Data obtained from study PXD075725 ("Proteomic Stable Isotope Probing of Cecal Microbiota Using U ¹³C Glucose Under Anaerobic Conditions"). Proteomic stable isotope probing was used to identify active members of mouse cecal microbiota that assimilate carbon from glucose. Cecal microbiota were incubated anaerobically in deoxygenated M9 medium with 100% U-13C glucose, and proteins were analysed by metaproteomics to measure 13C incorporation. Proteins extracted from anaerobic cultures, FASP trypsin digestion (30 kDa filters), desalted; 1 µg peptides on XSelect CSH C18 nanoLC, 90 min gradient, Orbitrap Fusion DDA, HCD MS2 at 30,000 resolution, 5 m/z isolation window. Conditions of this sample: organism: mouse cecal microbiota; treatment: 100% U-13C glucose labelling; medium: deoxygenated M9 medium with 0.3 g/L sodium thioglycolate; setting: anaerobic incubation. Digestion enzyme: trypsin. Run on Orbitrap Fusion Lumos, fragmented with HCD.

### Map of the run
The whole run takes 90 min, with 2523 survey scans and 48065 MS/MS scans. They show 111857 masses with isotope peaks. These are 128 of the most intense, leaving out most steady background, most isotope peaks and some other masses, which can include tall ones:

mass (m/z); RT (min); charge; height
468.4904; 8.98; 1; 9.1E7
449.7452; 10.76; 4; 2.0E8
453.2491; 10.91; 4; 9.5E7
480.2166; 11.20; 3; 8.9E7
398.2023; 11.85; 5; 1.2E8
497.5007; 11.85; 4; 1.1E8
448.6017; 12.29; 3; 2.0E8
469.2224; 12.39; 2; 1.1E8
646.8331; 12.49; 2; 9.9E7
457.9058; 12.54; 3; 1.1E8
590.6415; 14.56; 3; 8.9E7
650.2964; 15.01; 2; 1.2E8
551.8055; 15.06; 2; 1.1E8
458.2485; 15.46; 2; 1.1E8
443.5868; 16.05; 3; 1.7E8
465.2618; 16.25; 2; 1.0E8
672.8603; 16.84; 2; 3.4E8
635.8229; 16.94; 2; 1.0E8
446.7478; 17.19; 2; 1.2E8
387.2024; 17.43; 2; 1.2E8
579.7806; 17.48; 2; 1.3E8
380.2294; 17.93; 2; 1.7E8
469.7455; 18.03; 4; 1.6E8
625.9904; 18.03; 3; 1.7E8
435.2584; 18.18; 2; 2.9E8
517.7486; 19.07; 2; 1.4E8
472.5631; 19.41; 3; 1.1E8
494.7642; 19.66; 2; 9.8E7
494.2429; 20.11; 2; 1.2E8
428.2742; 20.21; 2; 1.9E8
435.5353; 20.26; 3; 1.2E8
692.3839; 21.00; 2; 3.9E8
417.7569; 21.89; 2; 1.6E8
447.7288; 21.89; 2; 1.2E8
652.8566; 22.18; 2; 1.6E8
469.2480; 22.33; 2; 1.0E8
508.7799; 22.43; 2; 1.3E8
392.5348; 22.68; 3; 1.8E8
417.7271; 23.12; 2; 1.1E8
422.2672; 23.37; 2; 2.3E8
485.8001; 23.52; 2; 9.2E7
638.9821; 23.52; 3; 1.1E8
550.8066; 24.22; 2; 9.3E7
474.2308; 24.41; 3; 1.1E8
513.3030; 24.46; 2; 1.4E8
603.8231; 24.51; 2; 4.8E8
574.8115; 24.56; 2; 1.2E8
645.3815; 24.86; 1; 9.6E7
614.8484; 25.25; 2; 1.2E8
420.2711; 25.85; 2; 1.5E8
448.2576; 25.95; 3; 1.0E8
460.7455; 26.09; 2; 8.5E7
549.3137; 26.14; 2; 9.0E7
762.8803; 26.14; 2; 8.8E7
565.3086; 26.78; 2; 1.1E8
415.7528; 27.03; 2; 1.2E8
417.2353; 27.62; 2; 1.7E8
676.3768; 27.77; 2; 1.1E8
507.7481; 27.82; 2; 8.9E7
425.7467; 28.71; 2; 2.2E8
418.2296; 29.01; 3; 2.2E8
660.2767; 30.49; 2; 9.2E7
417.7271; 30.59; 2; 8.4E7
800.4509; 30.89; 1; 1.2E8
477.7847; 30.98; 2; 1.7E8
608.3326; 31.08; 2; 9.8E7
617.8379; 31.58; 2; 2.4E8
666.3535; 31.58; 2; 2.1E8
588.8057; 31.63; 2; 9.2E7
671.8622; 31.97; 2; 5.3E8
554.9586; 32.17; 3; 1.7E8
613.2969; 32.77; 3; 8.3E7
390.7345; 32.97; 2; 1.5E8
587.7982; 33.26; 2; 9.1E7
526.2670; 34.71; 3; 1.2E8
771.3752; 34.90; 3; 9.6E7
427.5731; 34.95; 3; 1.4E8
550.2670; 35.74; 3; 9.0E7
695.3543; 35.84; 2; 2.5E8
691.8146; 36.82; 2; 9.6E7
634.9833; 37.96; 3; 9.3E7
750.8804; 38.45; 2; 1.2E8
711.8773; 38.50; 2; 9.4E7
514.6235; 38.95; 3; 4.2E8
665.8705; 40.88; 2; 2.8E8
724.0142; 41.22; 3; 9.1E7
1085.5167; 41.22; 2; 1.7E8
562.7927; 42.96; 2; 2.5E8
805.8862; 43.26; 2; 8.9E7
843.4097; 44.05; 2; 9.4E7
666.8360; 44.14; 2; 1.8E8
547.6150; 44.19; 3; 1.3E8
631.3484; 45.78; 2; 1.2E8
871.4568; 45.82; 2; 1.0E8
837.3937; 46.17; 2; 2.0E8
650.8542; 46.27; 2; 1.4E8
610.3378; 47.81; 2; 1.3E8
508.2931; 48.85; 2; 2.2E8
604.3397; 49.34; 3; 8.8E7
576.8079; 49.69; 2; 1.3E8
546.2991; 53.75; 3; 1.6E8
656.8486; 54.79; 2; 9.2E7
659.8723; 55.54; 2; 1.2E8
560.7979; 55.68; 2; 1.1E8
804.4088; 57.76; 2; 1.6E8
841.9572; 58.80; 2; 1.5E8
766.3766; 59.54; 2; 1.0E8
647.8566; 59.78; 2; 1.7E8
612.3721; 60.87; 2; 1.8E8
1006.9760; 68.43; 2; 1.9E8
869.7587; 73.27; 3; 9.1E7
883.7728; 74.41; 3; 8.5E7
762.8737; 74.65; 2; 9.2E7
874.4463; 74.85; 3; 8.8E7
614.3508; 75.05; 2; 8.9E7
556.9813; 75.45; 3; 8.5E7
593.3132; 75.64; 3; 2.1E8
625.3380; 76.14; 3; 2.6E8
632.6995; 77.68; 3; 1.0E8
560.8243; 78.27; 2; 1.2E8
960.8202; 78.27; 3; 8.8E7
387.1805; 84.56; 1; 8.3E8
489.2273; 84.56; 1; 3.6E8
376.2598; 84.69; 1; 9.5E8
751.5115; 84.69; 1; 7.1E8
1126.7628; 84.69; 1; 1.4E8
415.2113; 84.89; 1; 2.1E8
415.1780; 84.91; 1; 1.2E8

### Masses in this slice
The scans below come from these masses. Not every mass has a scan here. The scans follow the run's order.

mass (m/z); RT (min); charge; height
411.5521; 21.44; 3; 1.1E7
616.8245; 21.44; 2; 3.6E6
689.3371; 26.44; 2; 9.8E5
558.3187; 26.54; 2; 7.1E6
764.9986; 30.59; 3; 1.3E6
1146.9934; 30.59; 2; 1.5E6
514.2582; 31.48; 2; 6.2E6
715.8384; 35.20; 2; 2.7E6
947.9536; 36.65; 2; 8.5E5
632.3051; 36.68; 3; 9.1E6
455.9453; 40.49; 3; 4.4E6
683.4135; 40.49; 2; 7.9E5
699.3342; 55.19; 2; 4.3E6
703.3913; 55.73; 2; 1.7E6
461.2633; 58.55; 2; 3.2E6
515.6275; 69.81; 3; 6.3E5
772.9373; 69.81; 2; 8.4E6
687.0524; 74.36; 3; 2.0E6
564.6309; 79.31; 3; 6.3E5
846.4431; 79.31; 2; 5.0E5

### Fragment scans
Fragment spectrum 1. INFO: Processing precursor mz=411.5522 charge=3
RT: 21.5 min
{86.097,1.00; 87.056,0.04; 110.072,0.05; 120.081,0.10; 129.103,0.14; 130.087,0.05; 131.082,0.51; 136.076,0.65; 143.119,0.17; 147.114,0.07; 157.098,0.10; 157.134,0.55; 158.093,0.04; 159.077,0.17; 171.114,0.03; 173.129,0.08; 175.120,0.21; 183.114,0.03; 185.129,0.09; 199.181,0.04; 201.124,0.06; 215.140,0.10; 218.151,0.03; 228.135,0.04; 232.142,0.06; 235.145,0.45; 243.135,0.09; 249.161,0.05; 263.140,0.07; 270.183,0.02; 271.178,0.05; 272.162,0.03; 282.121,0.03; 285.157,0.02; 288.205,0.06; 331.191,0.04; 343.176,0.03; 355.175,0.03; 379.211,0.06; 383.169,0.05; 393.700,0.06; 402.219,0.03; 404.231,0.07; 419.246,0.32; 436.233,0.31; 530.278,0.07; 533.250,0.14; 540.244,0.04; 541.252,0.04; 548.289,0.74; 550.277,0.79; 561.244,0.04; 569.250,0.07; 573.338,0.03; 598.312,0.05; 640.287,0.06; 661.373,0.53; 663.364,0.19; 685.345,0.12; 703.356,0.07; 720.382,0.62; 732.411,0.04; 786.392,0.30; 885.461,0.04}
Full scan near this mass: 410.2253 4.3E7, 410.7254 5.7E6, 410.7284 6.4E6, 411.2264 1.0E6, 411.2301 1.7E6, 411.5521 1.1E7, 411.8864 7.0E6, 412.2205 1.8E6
Candidate: ALYVTSGHWAK - 99%
Peak annotations:
86.097: immonium L/I
110.072: immonium H
129.103: y1-H2O+
130.087: y1-NH3+
136.076: immonium Y
147.114: y1+
157.134: a2+
185.129: b2+
201.124: y2-NH3+
218.151: y2+
282.121: int. SGH
343.176: y6++
383.169: int. TSGH
393.700: y7++
404.231: y3+
598.312: y5+
685.345: y6+
786.392: y7+
885.461: y8+

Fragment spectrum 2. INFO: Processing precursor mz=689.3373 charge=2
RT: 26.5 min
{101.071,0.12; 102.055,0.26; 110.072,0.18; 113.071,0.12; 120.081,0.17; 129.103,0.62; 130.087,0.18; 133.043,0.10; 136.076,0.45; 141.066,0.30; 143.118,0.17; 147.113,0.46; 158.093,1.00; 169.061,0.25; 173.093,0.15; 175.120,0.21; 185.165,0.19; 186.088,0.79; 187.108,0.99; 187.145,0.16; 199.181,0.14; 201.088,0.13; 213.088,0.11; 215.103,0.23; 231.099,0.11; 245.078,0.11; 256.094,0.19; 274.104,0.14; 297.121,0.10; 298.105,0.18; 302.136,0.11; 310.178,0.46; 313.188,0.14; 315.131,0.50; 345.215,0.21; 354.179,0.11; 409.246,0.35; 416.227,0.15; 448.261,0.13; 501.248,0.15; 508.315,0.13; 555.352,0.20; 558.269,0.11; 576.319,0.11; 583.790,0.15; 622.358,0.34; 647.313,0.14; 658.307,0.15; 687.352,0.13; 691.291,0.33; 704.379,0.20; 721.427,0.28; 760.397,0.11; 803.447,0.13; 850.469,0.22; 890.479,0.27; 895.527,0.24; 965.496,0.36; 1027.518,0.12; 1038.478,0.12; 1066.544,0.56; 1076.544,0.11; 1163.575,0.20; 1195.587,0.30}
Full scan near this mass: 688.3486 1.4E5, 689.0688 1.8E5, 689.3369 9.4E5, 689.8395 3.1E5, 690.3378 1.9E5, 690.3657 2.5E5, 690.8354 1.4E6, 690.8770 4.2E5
Candidate: DVSGESVQQGMLK - 99%
Peak annotations:
101.071: immonium Q
102.055: immonium E
129.103: y1-H2O+
130.087: y1-NH3+
147.113: y1+
187.108: a2+
215.103: b2+
256.094: int. SGE-H2O
274.104: int. SGE
302.136: b3+
448.261: y4+
576.319: y5+
687.352: y6-NH3+
704.379: y6+
803.447: y7+
890.479: y8+
1076.544: y10+
1163.575: y11+

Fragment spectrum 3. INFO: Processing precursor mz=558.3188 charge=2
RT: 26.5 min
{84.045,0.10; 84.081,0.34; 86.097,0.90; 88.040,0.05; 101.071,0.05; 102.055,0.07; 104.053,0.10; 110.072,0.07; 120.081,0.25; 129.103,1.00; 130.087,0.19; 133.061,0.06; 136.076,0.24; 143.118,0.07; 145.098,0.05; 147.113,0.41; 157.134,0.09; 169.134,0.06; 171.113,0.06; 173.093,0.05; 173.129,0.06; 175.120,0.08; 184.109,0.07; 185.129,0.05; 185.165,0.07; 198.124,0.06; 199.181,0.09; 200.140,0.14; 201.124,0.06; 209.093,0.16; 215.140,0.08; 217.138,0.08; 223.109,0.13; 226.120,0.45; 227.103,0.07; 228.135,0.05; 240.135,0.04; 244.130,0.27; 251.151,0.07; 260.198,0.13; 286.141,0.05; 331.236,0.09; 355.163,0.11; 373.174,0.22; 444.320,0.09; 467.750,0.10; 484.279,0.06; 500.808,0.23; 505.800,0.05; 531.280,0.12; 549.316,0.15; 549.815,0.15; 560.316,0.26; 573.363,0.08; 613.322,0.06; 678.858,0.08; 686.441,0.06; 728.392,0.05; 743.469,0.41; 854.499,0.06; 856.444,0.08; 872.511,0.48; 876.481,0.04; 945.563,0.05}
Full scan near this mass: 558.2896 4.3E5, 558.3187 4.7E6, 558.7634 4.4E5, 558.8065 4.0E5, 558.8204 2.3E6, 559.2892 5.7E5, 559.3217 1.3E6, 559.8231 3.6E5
Candidate: DKEGLELAIK - 99%
Peak annotations:
84.045: immonium E-H2O
84.081: immonium K-NH3
86.097: immonium L/I
88.040: a1+
102.055: immonium E
129.103: y1-H2O+
130.087: y1-NH3+
143.118: int. GL-CO
147.113: y1+
157.134: int. LA-CO
171.113: int. GL
185.129: int. LA
226.120: b2-H2O+
227.103: b2-NH3+
244.130: b2+
260.198: y2+
331.236: y3+
355.163: b3-H2O+
373.174: b3+
444.320: y4+
500.808: y9++
549.316: precursor-H2O++
549.815: precursor-H2O++ 13C
573.363: y5+
686.441: y6+
743.469: y7+
854.499: y8-H2O+
856.444: b8+
872.511: y8+

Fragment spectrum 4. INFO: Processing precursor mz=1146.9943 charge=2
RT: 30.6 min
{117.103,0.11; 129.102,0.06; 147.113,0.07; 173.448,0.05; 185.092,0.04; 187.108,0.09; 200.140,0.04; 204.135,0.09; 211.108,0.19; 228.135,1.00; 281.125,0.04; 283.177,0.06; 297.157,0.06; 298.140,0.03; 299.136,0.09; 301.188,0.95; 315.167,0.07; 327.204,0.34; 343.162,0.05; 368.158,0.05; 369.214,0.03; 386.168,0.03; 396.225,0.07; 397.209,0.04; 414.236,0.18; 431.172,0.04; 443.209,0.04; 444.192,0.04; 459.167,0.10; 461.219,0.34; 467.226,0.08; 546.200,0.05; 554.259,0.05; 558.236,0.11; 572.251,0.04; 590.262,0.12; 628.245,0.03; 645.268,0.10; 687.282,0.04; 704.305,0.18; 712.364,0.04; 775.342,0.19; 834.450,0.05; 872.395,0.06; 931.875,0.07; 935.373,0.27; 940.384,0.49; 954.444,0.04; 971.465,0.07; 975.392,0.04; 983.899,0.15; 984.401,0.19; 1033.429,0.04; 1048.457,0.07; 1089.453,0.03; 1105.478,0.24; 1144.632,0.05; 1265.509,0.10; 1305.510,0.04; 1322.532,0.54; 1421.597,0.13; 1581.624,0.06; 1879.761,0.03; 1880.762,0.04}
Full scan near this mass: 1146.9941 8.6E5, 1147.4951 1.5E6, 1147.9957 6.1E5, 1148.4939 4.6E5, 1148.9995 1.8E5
Candidate: VQVSPSNC(cam)VGC(cam)GLC(cam)ANEC(cam)PGK - 99%
Peak annotations:
129.102: y1-H2O+
147.113: y1+
185.092: int. SP
187.108: y2-NH3+
200.140: a2+
204.135: y2+
211.108: b2-NH3+
228.135: b2+
281.125: int. PSN-H2O
283.177: y3-H2O+
297.157: int. QVS-H2O
299.136: int. PSN
301.188: y3+
315.167: int. QVS
327.204: b3+
386.168: int. SPSN
396.225: b4-H2O+
397.209: b4-NH3+
414.236: b4+
431.172: int. NC(cam)VG
443.209: y4-H2O+
444.192: y4-NH3+
459.167: int. PSNC(cam)
461.219: y4+
558.236: int. PSNC(cam)V
572.251: y5-H2O+
590.262: y5+
687.282: y6-NH3+
704.305: y6+
712.364: b7+
775.342: y7+
872.395: b8+
931.875: y17-NH3++
935.373: y8+
940.384: y17++
954.444: b9-NH3+
971.465: b9+
975.392: y18-NH3++
983.899: y18++
984.401: y18++ 13C
1033.429: y19++
1048.457: y9+
1105.478: y10+
1265.509: y11+
1305.510: y12-NH3+
1322.532: y12+
1421.597: y13+
1581.624: y14+
1879.761: y17+
1880.762: y17+ 13C

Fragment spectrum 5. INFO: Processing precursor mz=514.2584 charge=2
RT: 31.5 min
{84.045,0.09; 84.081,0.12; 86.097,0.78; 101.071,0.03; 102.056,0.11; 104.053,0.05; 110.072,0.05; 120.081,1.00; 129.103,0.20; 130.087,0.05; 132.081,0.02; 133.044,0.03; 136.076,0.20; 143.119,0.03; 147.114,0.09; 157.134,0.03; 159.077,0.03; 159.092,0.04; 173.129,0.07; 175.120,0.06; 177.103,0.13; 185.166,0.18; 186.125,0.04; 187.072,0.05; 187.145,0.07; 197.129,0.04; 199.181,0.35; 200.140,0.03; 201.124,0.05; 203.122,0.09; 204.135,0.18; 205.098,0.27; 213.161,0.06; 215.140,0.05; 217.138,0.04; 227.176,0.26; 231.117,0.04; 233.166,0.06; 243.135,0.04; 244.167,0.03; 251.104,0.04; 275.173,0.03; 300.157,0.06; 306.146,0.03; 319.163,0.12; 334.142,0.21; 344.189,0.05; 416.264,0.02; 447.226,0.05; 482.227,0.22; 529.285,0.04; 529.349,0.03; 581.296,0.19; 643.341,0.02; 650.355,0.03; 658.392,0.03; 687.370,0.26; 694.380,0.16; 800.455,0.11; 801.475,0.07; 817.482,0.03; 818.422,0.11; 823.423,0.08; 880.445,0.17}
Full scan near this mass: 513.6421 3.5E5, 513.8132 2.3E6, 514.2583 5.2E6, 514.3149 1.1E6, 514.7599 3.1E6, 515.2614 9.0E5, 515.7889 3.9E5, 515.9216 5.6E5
Candidate: FGELVYDGK - 99%
Peak annotations:
84.045: immonium E-H2O
84.081: immonium K-NH3
86.097: immonium L/I
102.056: immonium E
120.081: immonium F
129.103: y1-H2O+
130.087: y1-NH3+
136.076: immonium Y
147.114: y1+
159.077: int. GE-CO
177.103: a2+
185.166: int. LV-CO
186.125: y2-H2O+
187.072: int. GE
204.135: y2+
205.098: b2+
213.161: int. LV
215.140: int. EL-CO
243.135: int. EL
300.157: int. GEL
306.146: a3+
319.163: y3+
334.142: b3+
447.226: b4+
482.227: y4+
581.296: y5+
694.380: y6+
823.423: y7+
880.445: y8+

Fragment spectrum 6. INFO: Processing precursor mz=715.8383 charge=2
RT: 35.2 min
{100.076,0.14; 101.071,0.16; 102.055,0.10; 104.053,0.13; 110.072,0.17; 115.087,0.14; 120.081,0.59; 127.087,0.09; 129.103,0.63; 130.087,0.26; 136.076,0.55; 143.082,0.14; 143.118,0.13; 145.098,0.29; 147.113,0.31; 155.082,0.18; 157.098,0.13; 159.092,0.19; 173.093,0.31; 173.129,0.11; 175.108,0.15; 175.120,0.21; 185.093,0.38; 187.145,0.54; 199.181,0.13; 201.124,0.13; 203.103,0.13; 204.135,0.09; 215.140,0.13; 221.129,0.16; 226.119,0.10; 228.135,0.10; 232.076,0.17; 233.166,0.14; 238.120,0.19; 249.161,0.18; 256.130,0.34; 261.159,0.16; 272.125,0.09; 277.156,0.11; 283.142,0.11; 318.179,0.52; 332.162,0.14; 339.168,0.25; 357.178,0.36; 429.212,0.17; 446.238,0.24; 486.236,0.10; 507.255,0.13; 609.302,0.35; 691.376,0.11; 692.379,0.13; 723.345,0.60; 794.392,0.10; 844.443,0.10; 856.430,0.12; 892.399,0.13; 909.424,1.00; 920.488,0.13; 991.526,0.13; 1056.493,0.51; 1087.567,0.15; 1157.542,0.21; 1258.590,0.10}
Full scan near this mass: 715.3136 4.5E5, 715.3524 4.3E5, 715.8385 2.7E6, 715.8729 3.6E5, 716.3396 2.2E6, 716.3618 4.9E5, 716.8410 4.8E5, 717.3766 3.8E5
Candidate: ATTTFWNYQGNK - 99%
Peak annotations:
101.071: immonium Q
120.081: immonium F
129.103: y1-H2O+
130.087: y1-NH3+
136.076: immonium Y
145.098: a2+
147.113: y1+
155.082: b2-H2O+
159.092: immonium W
173.093: b2+
175.108: int. TT-CO
185.093: int. TT-H2O
203.103: int. TT
256.130: b3-H2O+
261.159: y2+
318.179: y3+
357.178: b4-H2O+
429.212: y4-NH3+
446.238: y4+
609.302: y5+
723.345: y6+
892.399: y7-NH3+
909.424: y7+
1056.493: y8+
1157.542: y9+
1258.590: y10+

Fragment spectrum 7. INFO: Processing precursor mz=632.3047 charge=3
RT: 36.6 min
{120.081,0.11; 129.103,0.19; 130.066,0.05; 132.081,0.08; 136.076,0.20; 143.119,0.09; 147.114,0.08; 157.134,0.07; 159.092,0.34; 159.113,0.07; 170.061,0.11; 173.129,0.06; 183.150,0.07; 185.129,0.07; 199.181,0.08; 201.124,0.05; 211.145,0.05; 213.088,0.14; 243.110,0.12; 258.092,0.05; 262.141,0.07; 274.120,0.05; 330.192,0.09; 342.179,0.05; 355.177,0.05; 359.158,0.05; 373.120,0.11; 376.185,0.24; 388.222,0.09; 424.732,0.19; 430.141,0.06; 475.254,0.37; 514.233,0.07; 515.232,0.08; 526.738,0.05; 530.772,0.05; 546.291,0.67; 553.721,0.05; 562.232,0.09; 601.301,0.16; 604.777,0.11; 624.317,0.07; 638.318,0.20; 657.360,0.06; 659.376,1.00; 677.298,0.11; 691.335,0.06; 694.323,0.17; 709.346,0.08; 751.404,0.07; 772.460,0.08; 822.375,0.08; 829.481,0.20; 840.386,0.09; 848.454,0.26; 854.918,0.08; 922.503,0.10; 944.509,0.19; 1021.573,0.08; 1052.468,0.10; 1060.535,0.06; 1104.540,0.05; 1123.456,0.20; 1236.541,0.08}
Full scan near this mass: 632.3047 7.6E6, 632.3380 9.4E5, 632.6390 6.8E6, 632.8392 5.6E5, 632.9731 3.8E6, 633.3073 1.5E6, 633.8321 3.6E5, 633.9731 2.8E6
Candidate: WSKEYPC(cam)DGIIAVNDK - 99%
Peak annotations:
129.103: y1-H2O+
136.076: immonium Y
147.114: y1+
157.134: int. IA-CO
159.092: immonium W
185.129: int. IA
258.092: int. PC(cam)
262.141: y2+
274.120: b2+
330.192: y6++
359.158: y3-NH3+
373.120: int. PC(cam)D
376.185: y3+
430.141: int. PC(cam)DG
475.254: y4+
514.233: b4-NH3+
546.291: y5+
553.721: b9-NH3++
562.232: b9++
601.301: y11++
659.376: y6+
677.298: b5-NH3+
694.323: b5+
772.460: y7+
829.481: y8+
854.918: y15++
944.509: y9+
1104.540: y10+
1123.456: b9+
1236.541: b10+

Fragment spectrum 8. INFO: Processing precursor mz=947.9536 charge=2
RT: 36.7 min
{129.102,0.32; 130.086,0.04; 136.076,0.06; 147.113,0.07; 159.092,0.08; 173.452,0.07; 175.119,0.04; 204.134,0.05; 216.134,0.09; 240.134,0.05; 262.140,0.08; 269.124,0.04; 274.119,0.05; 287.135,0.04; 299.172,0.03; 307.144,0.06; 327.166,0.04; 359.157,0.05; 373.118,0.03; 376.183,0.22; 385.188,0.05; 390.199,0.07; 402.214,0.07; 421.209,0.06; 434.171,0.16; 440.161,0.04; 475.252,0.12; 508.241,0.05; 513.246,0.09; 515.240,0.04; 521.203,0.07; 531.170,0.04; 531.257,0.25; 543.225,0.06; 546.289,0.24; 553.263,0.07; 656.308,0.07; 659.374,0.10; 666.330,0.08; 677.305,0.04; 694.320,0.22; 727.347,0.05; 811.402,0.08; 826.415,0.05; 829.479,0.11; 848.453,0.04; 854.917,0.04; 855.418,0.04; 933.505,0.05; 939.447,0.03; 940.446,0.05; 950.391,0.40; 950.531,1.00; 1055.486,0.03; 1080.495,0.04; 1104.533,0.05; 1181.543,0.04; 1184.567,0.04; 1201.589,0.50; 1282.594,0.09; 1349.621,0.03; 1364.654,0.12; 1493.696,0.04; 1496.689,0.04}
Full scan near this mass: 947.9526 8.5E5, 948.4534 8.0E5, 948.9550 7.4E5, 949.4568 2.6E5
Same neutral mass as scan 7, at another charge and at about the same time. The peaks in common include that scan's y2+, y3+, y4+, y5+, y6+, y8+, y10+ and y15++.
Candidate: WSKEYPC(cam)DGIIAVNDK - 99%
Peak annotations:
129.102: y1-H2O+
130.086: y1-NH3+
136.076: immonium Y
147.113: y1+
159.092: immonium W
216.134: int. SK
262.140: y2+
274.119: b2+
359.157: y3-NH3+
373.118: int. PC(cam)D
376.183: y3+
385.188: b3-NH3+
402.214: b3+
421.209: int. KEY
475.252: y4+
508.241: int. SKEY
513.246: b4-H2O+
531.257: b4+
543.225: int. PC(cam)DGI
546.289: y5+
656.308: int. PC(cam)DGII
659.374: y6+
666.330: a5+
694.320: b5+
811.402: y14++
829.479: y8+
854.917: y15++
855.418: y15++ 13C
939.447: precursor-NH3++
1104.533: y10+
1184.567: y11-NH3+
1201.589: y11+
1349.621: b11+
1364.654: y12+
1493.696: y13+

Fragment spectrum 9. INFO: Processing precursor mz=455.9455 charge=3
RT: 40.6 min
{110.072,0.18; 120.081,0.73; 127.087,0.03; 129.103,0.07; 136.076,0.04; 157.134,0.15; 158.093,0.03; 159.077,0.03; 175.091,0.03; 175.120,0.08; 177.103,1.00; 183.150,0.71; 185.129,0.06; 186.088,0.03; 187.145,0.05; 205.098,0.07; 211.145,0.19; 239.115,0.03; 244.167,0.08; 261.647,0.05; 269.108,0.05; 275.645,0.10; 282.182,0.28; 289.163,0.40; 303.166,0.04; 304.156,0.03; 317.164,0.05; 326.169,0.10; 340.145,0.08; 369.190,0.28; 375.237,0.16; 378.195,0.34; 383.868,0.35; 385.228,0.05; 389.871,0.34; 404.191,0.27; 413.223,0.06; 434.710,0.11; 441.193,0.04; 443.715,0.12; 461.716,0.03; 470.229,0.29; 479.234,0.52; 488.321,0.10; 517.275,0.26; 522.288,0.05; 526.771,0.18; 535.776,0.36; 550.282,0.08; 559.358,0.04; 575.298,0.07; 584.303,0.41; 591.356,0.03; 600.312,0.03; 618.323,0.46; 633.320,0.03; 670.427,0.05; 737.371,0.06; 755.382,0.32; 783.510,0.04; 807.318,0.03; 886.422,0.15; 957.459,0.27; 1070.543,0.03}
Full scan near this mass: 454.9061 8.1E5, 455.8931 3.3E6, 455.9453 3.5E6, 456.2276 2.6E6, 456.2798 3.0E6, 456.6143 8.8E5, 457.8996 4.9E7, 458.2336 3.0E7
Candidate: ALGQNVINALKPK - 90%
Peak annotations:
129.103: y1-H2O+
157.134: a2+
185.129: b2+
244.167: y2+
591.356: y11++
670.427: y6+
783.510: y7+
Probably mixed in: DAKDFDDALSLR [z=3] - y1+ 175.120, y3+ 375.237, y4+ 488.321, y5+ 559.358, b7+ 807.318

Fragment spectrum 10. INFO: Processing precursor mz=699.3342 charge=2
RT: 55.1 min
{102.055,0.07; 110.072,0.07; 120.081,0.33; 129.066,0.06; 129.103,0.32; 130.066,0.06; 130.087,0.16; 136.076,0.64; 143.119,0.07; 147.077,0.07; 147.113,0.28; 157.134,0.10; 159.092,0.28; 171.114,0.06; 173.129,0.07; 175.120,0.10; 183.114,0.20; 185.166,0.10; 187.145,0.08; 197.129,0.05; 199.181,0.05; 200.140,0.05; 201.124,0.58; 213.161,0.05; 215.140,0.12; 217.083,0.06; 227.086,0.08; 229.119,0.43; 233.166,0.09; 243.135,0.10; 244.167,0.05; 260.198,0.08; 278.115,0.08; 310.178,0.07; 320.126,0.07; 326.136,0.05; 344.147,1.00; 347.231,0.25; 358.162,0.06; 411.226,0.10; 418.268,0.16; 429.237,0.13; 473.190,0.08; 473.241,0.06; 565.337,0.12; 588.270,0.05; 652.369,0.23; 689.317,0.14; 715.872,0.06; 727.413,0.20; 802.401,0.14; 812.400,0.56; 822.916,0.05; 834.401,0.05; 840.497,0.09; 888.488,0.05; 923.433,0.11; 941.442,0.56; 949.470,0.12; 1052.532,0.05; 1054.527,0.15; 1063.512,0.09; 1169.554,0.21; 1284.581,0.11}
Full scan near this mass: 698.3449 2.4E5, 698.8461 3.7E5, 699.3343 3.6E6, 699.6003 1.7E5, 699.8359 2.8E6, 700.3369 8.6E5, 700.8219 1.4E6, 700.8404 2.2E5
Candidate: LDDLEC(cam)SFASLK - 99%
Peak annotations:
102.055: immonium E
120.081: immonium F
129.103: y1-H2O+
130.087: y1-NH3+
147.113: y1+
201.124: a2+
215.140: int. LE-CO
229.119: b2+
243.135: int. LE
260.198: y2+
326.136: b3-H2O+
344.147: b3+
347.231: y3+
358.162: int. DLE
418.268: y4+
473.190: int. DDLE
565.337: y5+
652.369: y6+
812.400: y7+
923.433: y8-H2O+
941.442: y8+
1054.527: y9+
1169.554: y10+
1284.581: y11+

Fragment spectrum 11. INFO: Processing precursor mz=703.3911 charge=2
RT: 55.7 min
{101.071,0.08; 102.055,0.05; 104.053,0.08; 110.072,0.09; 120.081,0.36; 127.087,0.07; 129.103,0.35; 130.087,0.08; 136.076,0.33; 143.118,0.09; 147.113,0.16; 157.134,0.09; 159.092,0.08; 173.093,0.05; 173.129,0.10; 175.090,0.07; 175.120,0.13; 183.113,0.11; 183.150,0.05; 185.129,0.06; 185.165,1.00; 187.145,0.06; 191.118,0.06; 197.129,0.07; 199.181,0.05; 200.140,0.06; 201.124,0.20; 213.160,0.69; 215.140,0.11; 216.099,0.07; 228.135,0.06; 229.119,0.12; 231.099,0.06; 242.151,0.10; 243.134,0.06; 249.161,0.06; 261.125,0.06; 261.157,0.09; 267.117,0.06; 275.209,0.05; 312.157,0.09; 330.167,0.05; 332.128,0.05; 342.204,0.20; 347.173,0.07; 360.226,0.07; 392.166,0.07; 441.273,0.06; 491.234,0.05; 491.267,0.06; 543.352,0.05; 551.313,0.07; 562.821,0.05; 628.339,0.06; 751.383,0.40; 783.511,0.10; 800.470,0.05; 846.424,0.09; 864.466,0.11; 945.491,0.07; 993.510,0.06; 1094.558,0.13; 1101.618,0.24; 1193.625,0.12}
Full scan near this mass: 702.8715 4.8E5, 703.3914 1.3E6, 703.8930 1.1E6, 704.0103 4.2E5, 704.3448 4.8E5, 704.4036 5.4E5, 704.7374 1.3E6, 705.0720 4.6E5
Candidate: IVVTELPYMVNK - 99%
Peak annotations:
102.055: immonium E
104.053: immonium M
129.103: y1-H2O+
130.087: y1-NH3+
136.076: immonium Y
147.113: y1+
173.129: int. VT-CO
183.113: int. VT-H2O
185.165: a2+
201.124: int. VT
213.160: b2+
215.140: int. EL-CO
231.099: int. TE
243.134: int. EL
261.125: int. PY
261.157: y2+
312.157: int. VTE-H2O
330.167: int. VTE
360.226: y3+
392.166: int. PYM
491.234: int. PYMV
491.267: y4+
751.383: y6+
864.466: y7+
993.510: y8+
1094.558: y9+
1193.625: y10+

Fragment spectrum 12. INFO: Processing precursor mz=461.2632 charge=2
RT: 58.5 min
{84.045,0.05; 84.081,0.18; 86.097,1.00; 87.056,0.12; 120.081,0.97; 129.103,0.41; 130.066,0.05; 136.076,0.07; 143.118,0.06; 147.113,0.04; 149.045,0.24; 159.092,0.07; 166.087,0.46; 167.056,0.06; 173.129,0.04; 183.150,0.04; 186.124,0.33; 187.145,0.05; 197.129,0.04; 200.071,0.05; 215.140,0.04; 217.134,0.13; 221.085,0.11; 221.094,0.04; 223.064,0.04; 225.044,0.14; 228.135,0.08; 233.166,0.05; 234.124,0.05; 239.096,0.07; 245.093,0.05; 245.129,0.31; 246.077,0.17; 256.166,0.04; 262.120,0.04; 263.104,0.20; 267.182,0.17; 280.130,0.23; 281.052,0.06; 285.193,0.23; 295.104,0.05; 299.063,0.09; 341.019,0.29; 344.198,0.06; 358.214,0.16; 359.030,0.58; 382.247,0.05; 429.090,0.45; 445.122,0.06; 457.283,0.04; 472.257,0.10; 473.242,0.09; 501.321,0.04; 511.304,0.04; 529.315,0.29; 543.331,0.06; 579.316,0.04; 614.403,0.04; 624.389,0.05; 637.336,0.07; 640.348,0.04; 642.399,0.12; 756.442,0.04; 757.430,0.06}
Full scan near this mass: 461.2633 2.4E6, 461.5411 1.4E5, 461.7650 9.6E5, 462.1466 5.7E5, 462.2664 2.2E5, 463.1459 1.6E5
Candidate: GKVPFINF - 50% / GKVPFLNF - 50%
The I/L forms fit the peaks equally well.
Peak annotations, taking the likeliest candidate:
84.081: immonium K-NH3
86.097: immonium L/I
87.056: immonium N
120.081: immonium F
166.087: y1+
186.124: b2+
197.129: int. VP
217.134: int. PF-CO
228.135: int. IN
245.129: int. PF
262.120: y2-H2O+
263.104: y2-NH3+
267.182: b3-H2O+
280.130: y2+
285.193: b3+
344.198: int. VPF
358.214: int. PFI
382.247: b4+
457.283: int. VPFI
472.257: int. PFIN
501.321: a5+
511.304: b5-H2O+
529.315: b5+
614.403: a6+
624.389: b6-H2O+
637.336: y5+
642.399: b6+
756.442: b7+

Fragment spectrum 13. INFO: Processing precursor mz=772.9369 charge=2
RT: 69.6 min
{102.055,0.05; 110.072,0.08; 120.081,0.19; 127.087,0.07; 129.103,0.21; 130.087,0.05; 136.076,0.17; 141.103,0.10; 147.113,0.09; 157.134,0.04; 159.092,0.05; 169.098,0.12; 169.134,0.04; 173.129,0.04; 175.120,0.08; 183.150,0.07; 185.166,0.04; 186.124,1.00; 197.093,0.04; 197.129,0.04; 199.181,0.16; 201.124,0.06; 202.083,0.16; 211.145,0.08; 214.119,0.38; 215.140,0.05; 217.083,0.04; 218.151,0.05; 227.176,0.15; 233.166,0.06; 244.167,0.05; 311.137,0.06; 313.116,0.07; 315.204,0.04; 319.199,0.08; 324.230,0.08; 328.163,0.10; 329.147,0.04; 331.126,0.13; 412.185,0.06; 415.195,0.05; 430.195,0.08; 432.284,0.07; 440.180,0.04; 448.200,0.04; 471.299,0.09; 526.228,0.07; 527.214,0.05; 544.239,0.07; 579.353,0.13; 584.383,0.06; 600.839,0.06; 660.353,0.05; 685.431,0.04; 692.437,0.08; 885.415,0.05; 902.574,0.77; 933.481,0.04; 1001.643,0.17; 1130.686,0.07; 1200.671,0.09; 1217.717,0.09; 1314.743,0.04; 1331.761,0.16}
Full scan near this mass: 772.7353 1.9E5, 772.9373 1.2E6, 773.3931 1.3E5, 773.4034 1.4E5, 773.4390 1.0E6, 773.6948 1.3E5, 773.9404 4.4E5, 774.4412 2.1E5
Candidate: NVNSEVPIIFLTAK - 99%
Peak annotations:
102.055: immonium E
120.081: immonium F
129.103: y1-H2O+
130.087: y1-NH3+
147.113: y1+
169.134: int. VP-CO
183.150: int. PI-CO
186.124: a2+
197.093: b2-NH3+
197.129: int. VP
199.181: int. II-CO
201.124: y2-NH3+
202.083: int. NS
211.145: int. PI
214.119: b2+
215.140: int. LT
217.083: int. SE
218.151: y2+
227.176: int. II
311.137: b3-NH3+
313.116: int. NSE-H2O
319.199: y3+
324.230: int. PII
328.163: b3+
331.126: int. NSE
415.195: b4+
430.195: int. VNSE
432.284: y4+
471.299: int. PIIF
526.228: b5-H2O+
527.214: b5-NH3+
544.239: b5+
579.353: y5+
584.383: int. PIIFL
685.431: int. PIIFLT
692.437: y6+
902.574: y8+
1001.643: y9+
1130.686: y10+
1217.717: y11+
1314.743: y12-NH3+
1331.761: y12+

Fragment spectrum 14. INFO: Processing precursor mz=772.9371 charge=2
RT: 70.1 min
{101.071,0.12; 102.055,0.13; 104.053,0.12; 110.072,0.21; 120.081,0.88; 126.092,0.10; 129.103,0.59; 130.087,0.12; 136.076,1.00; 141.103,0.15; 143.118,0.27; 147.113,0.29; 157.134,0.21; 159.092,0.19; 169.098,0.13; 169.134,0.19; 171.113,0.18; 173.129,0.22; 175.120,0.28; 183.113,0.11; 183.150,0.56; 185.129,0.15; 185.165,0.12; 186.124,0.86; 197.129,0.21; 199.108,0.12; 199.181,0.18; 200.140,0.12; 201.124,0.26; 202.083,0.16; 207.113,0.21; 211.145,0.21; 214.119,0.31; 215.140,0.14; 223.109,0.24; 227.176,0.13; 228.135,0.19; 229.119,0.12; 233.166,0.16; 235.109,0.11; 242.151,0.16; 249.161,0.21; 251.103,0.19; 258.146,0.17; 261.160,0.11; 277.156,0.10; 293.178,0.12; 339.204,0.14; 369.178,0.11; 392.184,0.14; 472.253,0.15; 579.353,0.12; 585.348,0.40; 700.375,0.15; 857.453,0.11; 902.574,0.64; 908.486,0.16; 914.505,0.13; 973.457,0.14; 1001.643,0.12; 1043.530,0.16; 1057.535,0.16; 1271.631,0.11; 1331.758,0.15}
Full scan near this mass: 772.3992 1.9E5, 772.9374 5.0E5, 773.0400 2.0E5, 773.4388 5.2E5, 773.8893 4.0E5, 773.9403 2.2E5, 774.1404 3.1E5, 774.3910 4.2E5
The same precursor as scan 13 and at about the same time. Shared peaks include that scan's b2+, y1+, y5+, y8+, y9+ and y12+.
Candidate: NVNSEVPIIFLTAK - 90%
Peak annotations:
102.055: immonium E
120.081: immonium F
129.103: y1-H2O+
130.087: y1-NH3+
147.113: y1+
186.124: a2+
200.140: y2-H2O+
201.124: y2-NH3+
214.119: b2+
579.353: y5+
902.574: y8+
1001.643: y9+
1331.758: y12+

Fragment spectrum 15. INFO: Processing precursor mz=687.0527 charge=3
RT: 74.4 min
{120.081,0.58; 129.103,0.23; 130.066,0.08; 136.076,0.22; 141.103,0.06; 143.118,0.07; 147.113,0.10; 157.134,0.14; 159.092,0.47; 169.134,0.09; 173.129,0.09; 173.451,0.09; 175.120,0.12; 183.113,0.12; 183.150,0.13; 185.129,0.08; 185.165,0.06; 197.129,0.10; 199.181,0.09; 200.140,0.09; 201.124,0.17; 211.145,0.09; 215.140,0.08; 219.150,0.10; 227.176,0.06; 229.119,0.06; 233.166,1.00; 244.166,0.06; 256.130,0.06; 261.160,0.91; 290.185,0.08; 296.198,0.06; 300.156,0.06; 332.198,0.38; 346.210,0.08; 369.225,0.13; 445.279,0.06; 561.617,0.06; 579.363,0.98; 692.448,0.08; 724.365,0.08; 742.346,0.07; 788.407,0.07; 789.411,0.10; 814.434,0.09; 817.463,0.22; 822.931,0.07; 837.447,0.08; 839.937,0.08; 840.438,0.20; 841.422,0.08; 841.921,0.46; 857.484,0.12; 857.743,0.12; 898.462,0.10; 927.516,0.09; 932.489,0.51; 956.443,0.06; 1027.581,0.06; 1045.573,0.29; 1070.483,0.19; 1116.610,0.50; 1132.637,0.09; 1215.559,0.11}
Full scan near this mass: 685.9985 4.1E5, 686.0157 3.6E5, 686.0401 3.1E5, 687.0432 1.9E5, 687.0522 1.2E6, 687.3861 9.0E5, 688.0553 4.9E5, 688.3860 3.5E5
Candidate: TADKGDLIIPVVITVYADR - 90%
Peak annotations:
136.076: immonium Y
175.120: y1+
724.365: y6+
814.434: b8+
837.447: y7+
927.516: b9+
1132.637: y10+

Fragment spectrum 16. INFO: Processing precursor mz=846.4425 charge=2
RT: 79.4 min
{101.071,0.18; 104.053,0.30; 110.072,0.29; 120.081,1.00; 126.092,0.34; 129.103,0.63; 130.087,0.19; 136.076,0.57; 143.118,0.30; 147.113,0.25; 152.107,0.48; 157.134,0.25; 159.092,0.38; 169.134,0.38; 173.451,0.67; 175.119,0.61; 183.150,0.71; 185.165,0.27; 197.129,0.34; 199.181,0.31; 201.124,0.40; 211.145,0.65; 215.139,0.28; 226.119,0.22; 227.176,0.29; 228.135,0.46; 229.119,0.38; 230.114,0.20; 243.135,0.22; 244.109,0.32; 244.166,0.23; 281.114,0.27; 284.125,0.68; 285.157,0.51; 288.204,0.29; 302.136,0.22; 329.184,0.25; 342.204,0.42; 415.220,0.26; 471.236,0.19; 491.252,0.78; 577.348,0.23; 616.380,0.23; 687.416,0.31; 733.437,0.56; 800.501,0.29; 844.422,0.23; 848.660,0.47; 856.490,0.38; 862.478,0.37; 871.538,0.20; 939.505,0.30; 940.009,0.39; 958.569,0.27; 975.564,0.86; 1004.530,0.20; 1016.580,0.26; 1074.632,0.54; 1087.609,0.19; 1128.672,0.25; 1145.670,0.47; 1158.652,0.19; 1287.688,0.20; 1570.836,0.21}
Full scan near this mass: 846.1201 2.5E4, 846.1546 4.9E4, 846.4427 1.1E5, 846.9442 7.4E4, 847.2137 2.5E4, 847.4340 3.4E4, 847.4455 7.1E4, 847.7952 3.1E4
Candidate: ADMTQAVLEGVAFALR - 99%
Peak annotations:
101.071: immonium Q
104.053: immonium M
120.081: immonium F
175.119: y1+
228.135: int. GVA
288.204: y2+
342.204: int. VLE
577.348: y5+
733.437: y7+
862.478: y8+
975.564: y9+
1074.632: y10+
1145.670: y11+

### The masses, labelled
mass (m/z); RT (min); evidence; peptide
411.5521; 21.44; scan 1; ALYVTSGHWAK
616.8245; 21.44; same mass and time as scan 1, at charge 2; ALYVTSGHWAK
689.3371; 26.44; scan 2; DVSGESVQQGMLK
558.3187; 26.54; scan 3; DKEGLELAIK
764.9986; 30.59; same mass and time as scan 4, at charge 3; VQVSPSNC(cam)VGC(cam)GLC(cam)ANEC(cam)PGK
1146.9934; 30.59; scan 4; VQVSPSNC(cam)VGC(cam)GLC(cam)ANEC(cam)PGK
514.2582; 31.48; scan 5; FGELVYDGK
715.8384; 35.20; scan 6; ATTTFWNYQGNK
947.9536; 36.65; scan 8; WSKEYPC(cam)DGIIAVNDK
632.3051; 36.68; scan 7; WSKEYPC(cam)DGIIAVNDK
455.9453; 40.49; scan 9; ALGQNVINALKPK
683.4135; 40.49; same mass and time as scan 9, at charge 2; ALGQNVINALKPK
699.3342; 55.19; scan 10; LDDLEC(cam)SFASLK
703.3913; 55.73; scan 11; IVVTELPYMVNK
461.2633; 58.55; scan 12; GKVPFINF (I or L uncertain)
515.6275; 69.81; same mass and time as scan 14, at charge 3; NVNSEVPIIFLTAK
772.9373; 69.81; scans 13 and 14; NVNSEVPIIFLTAK
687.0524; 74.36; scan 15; TADKGDLIIPVVITVYADR
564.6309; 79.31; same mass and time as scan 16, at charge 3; ADMTQAVLEGVAFALR
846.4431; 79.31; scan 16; ADMTQAVLEGVAFALR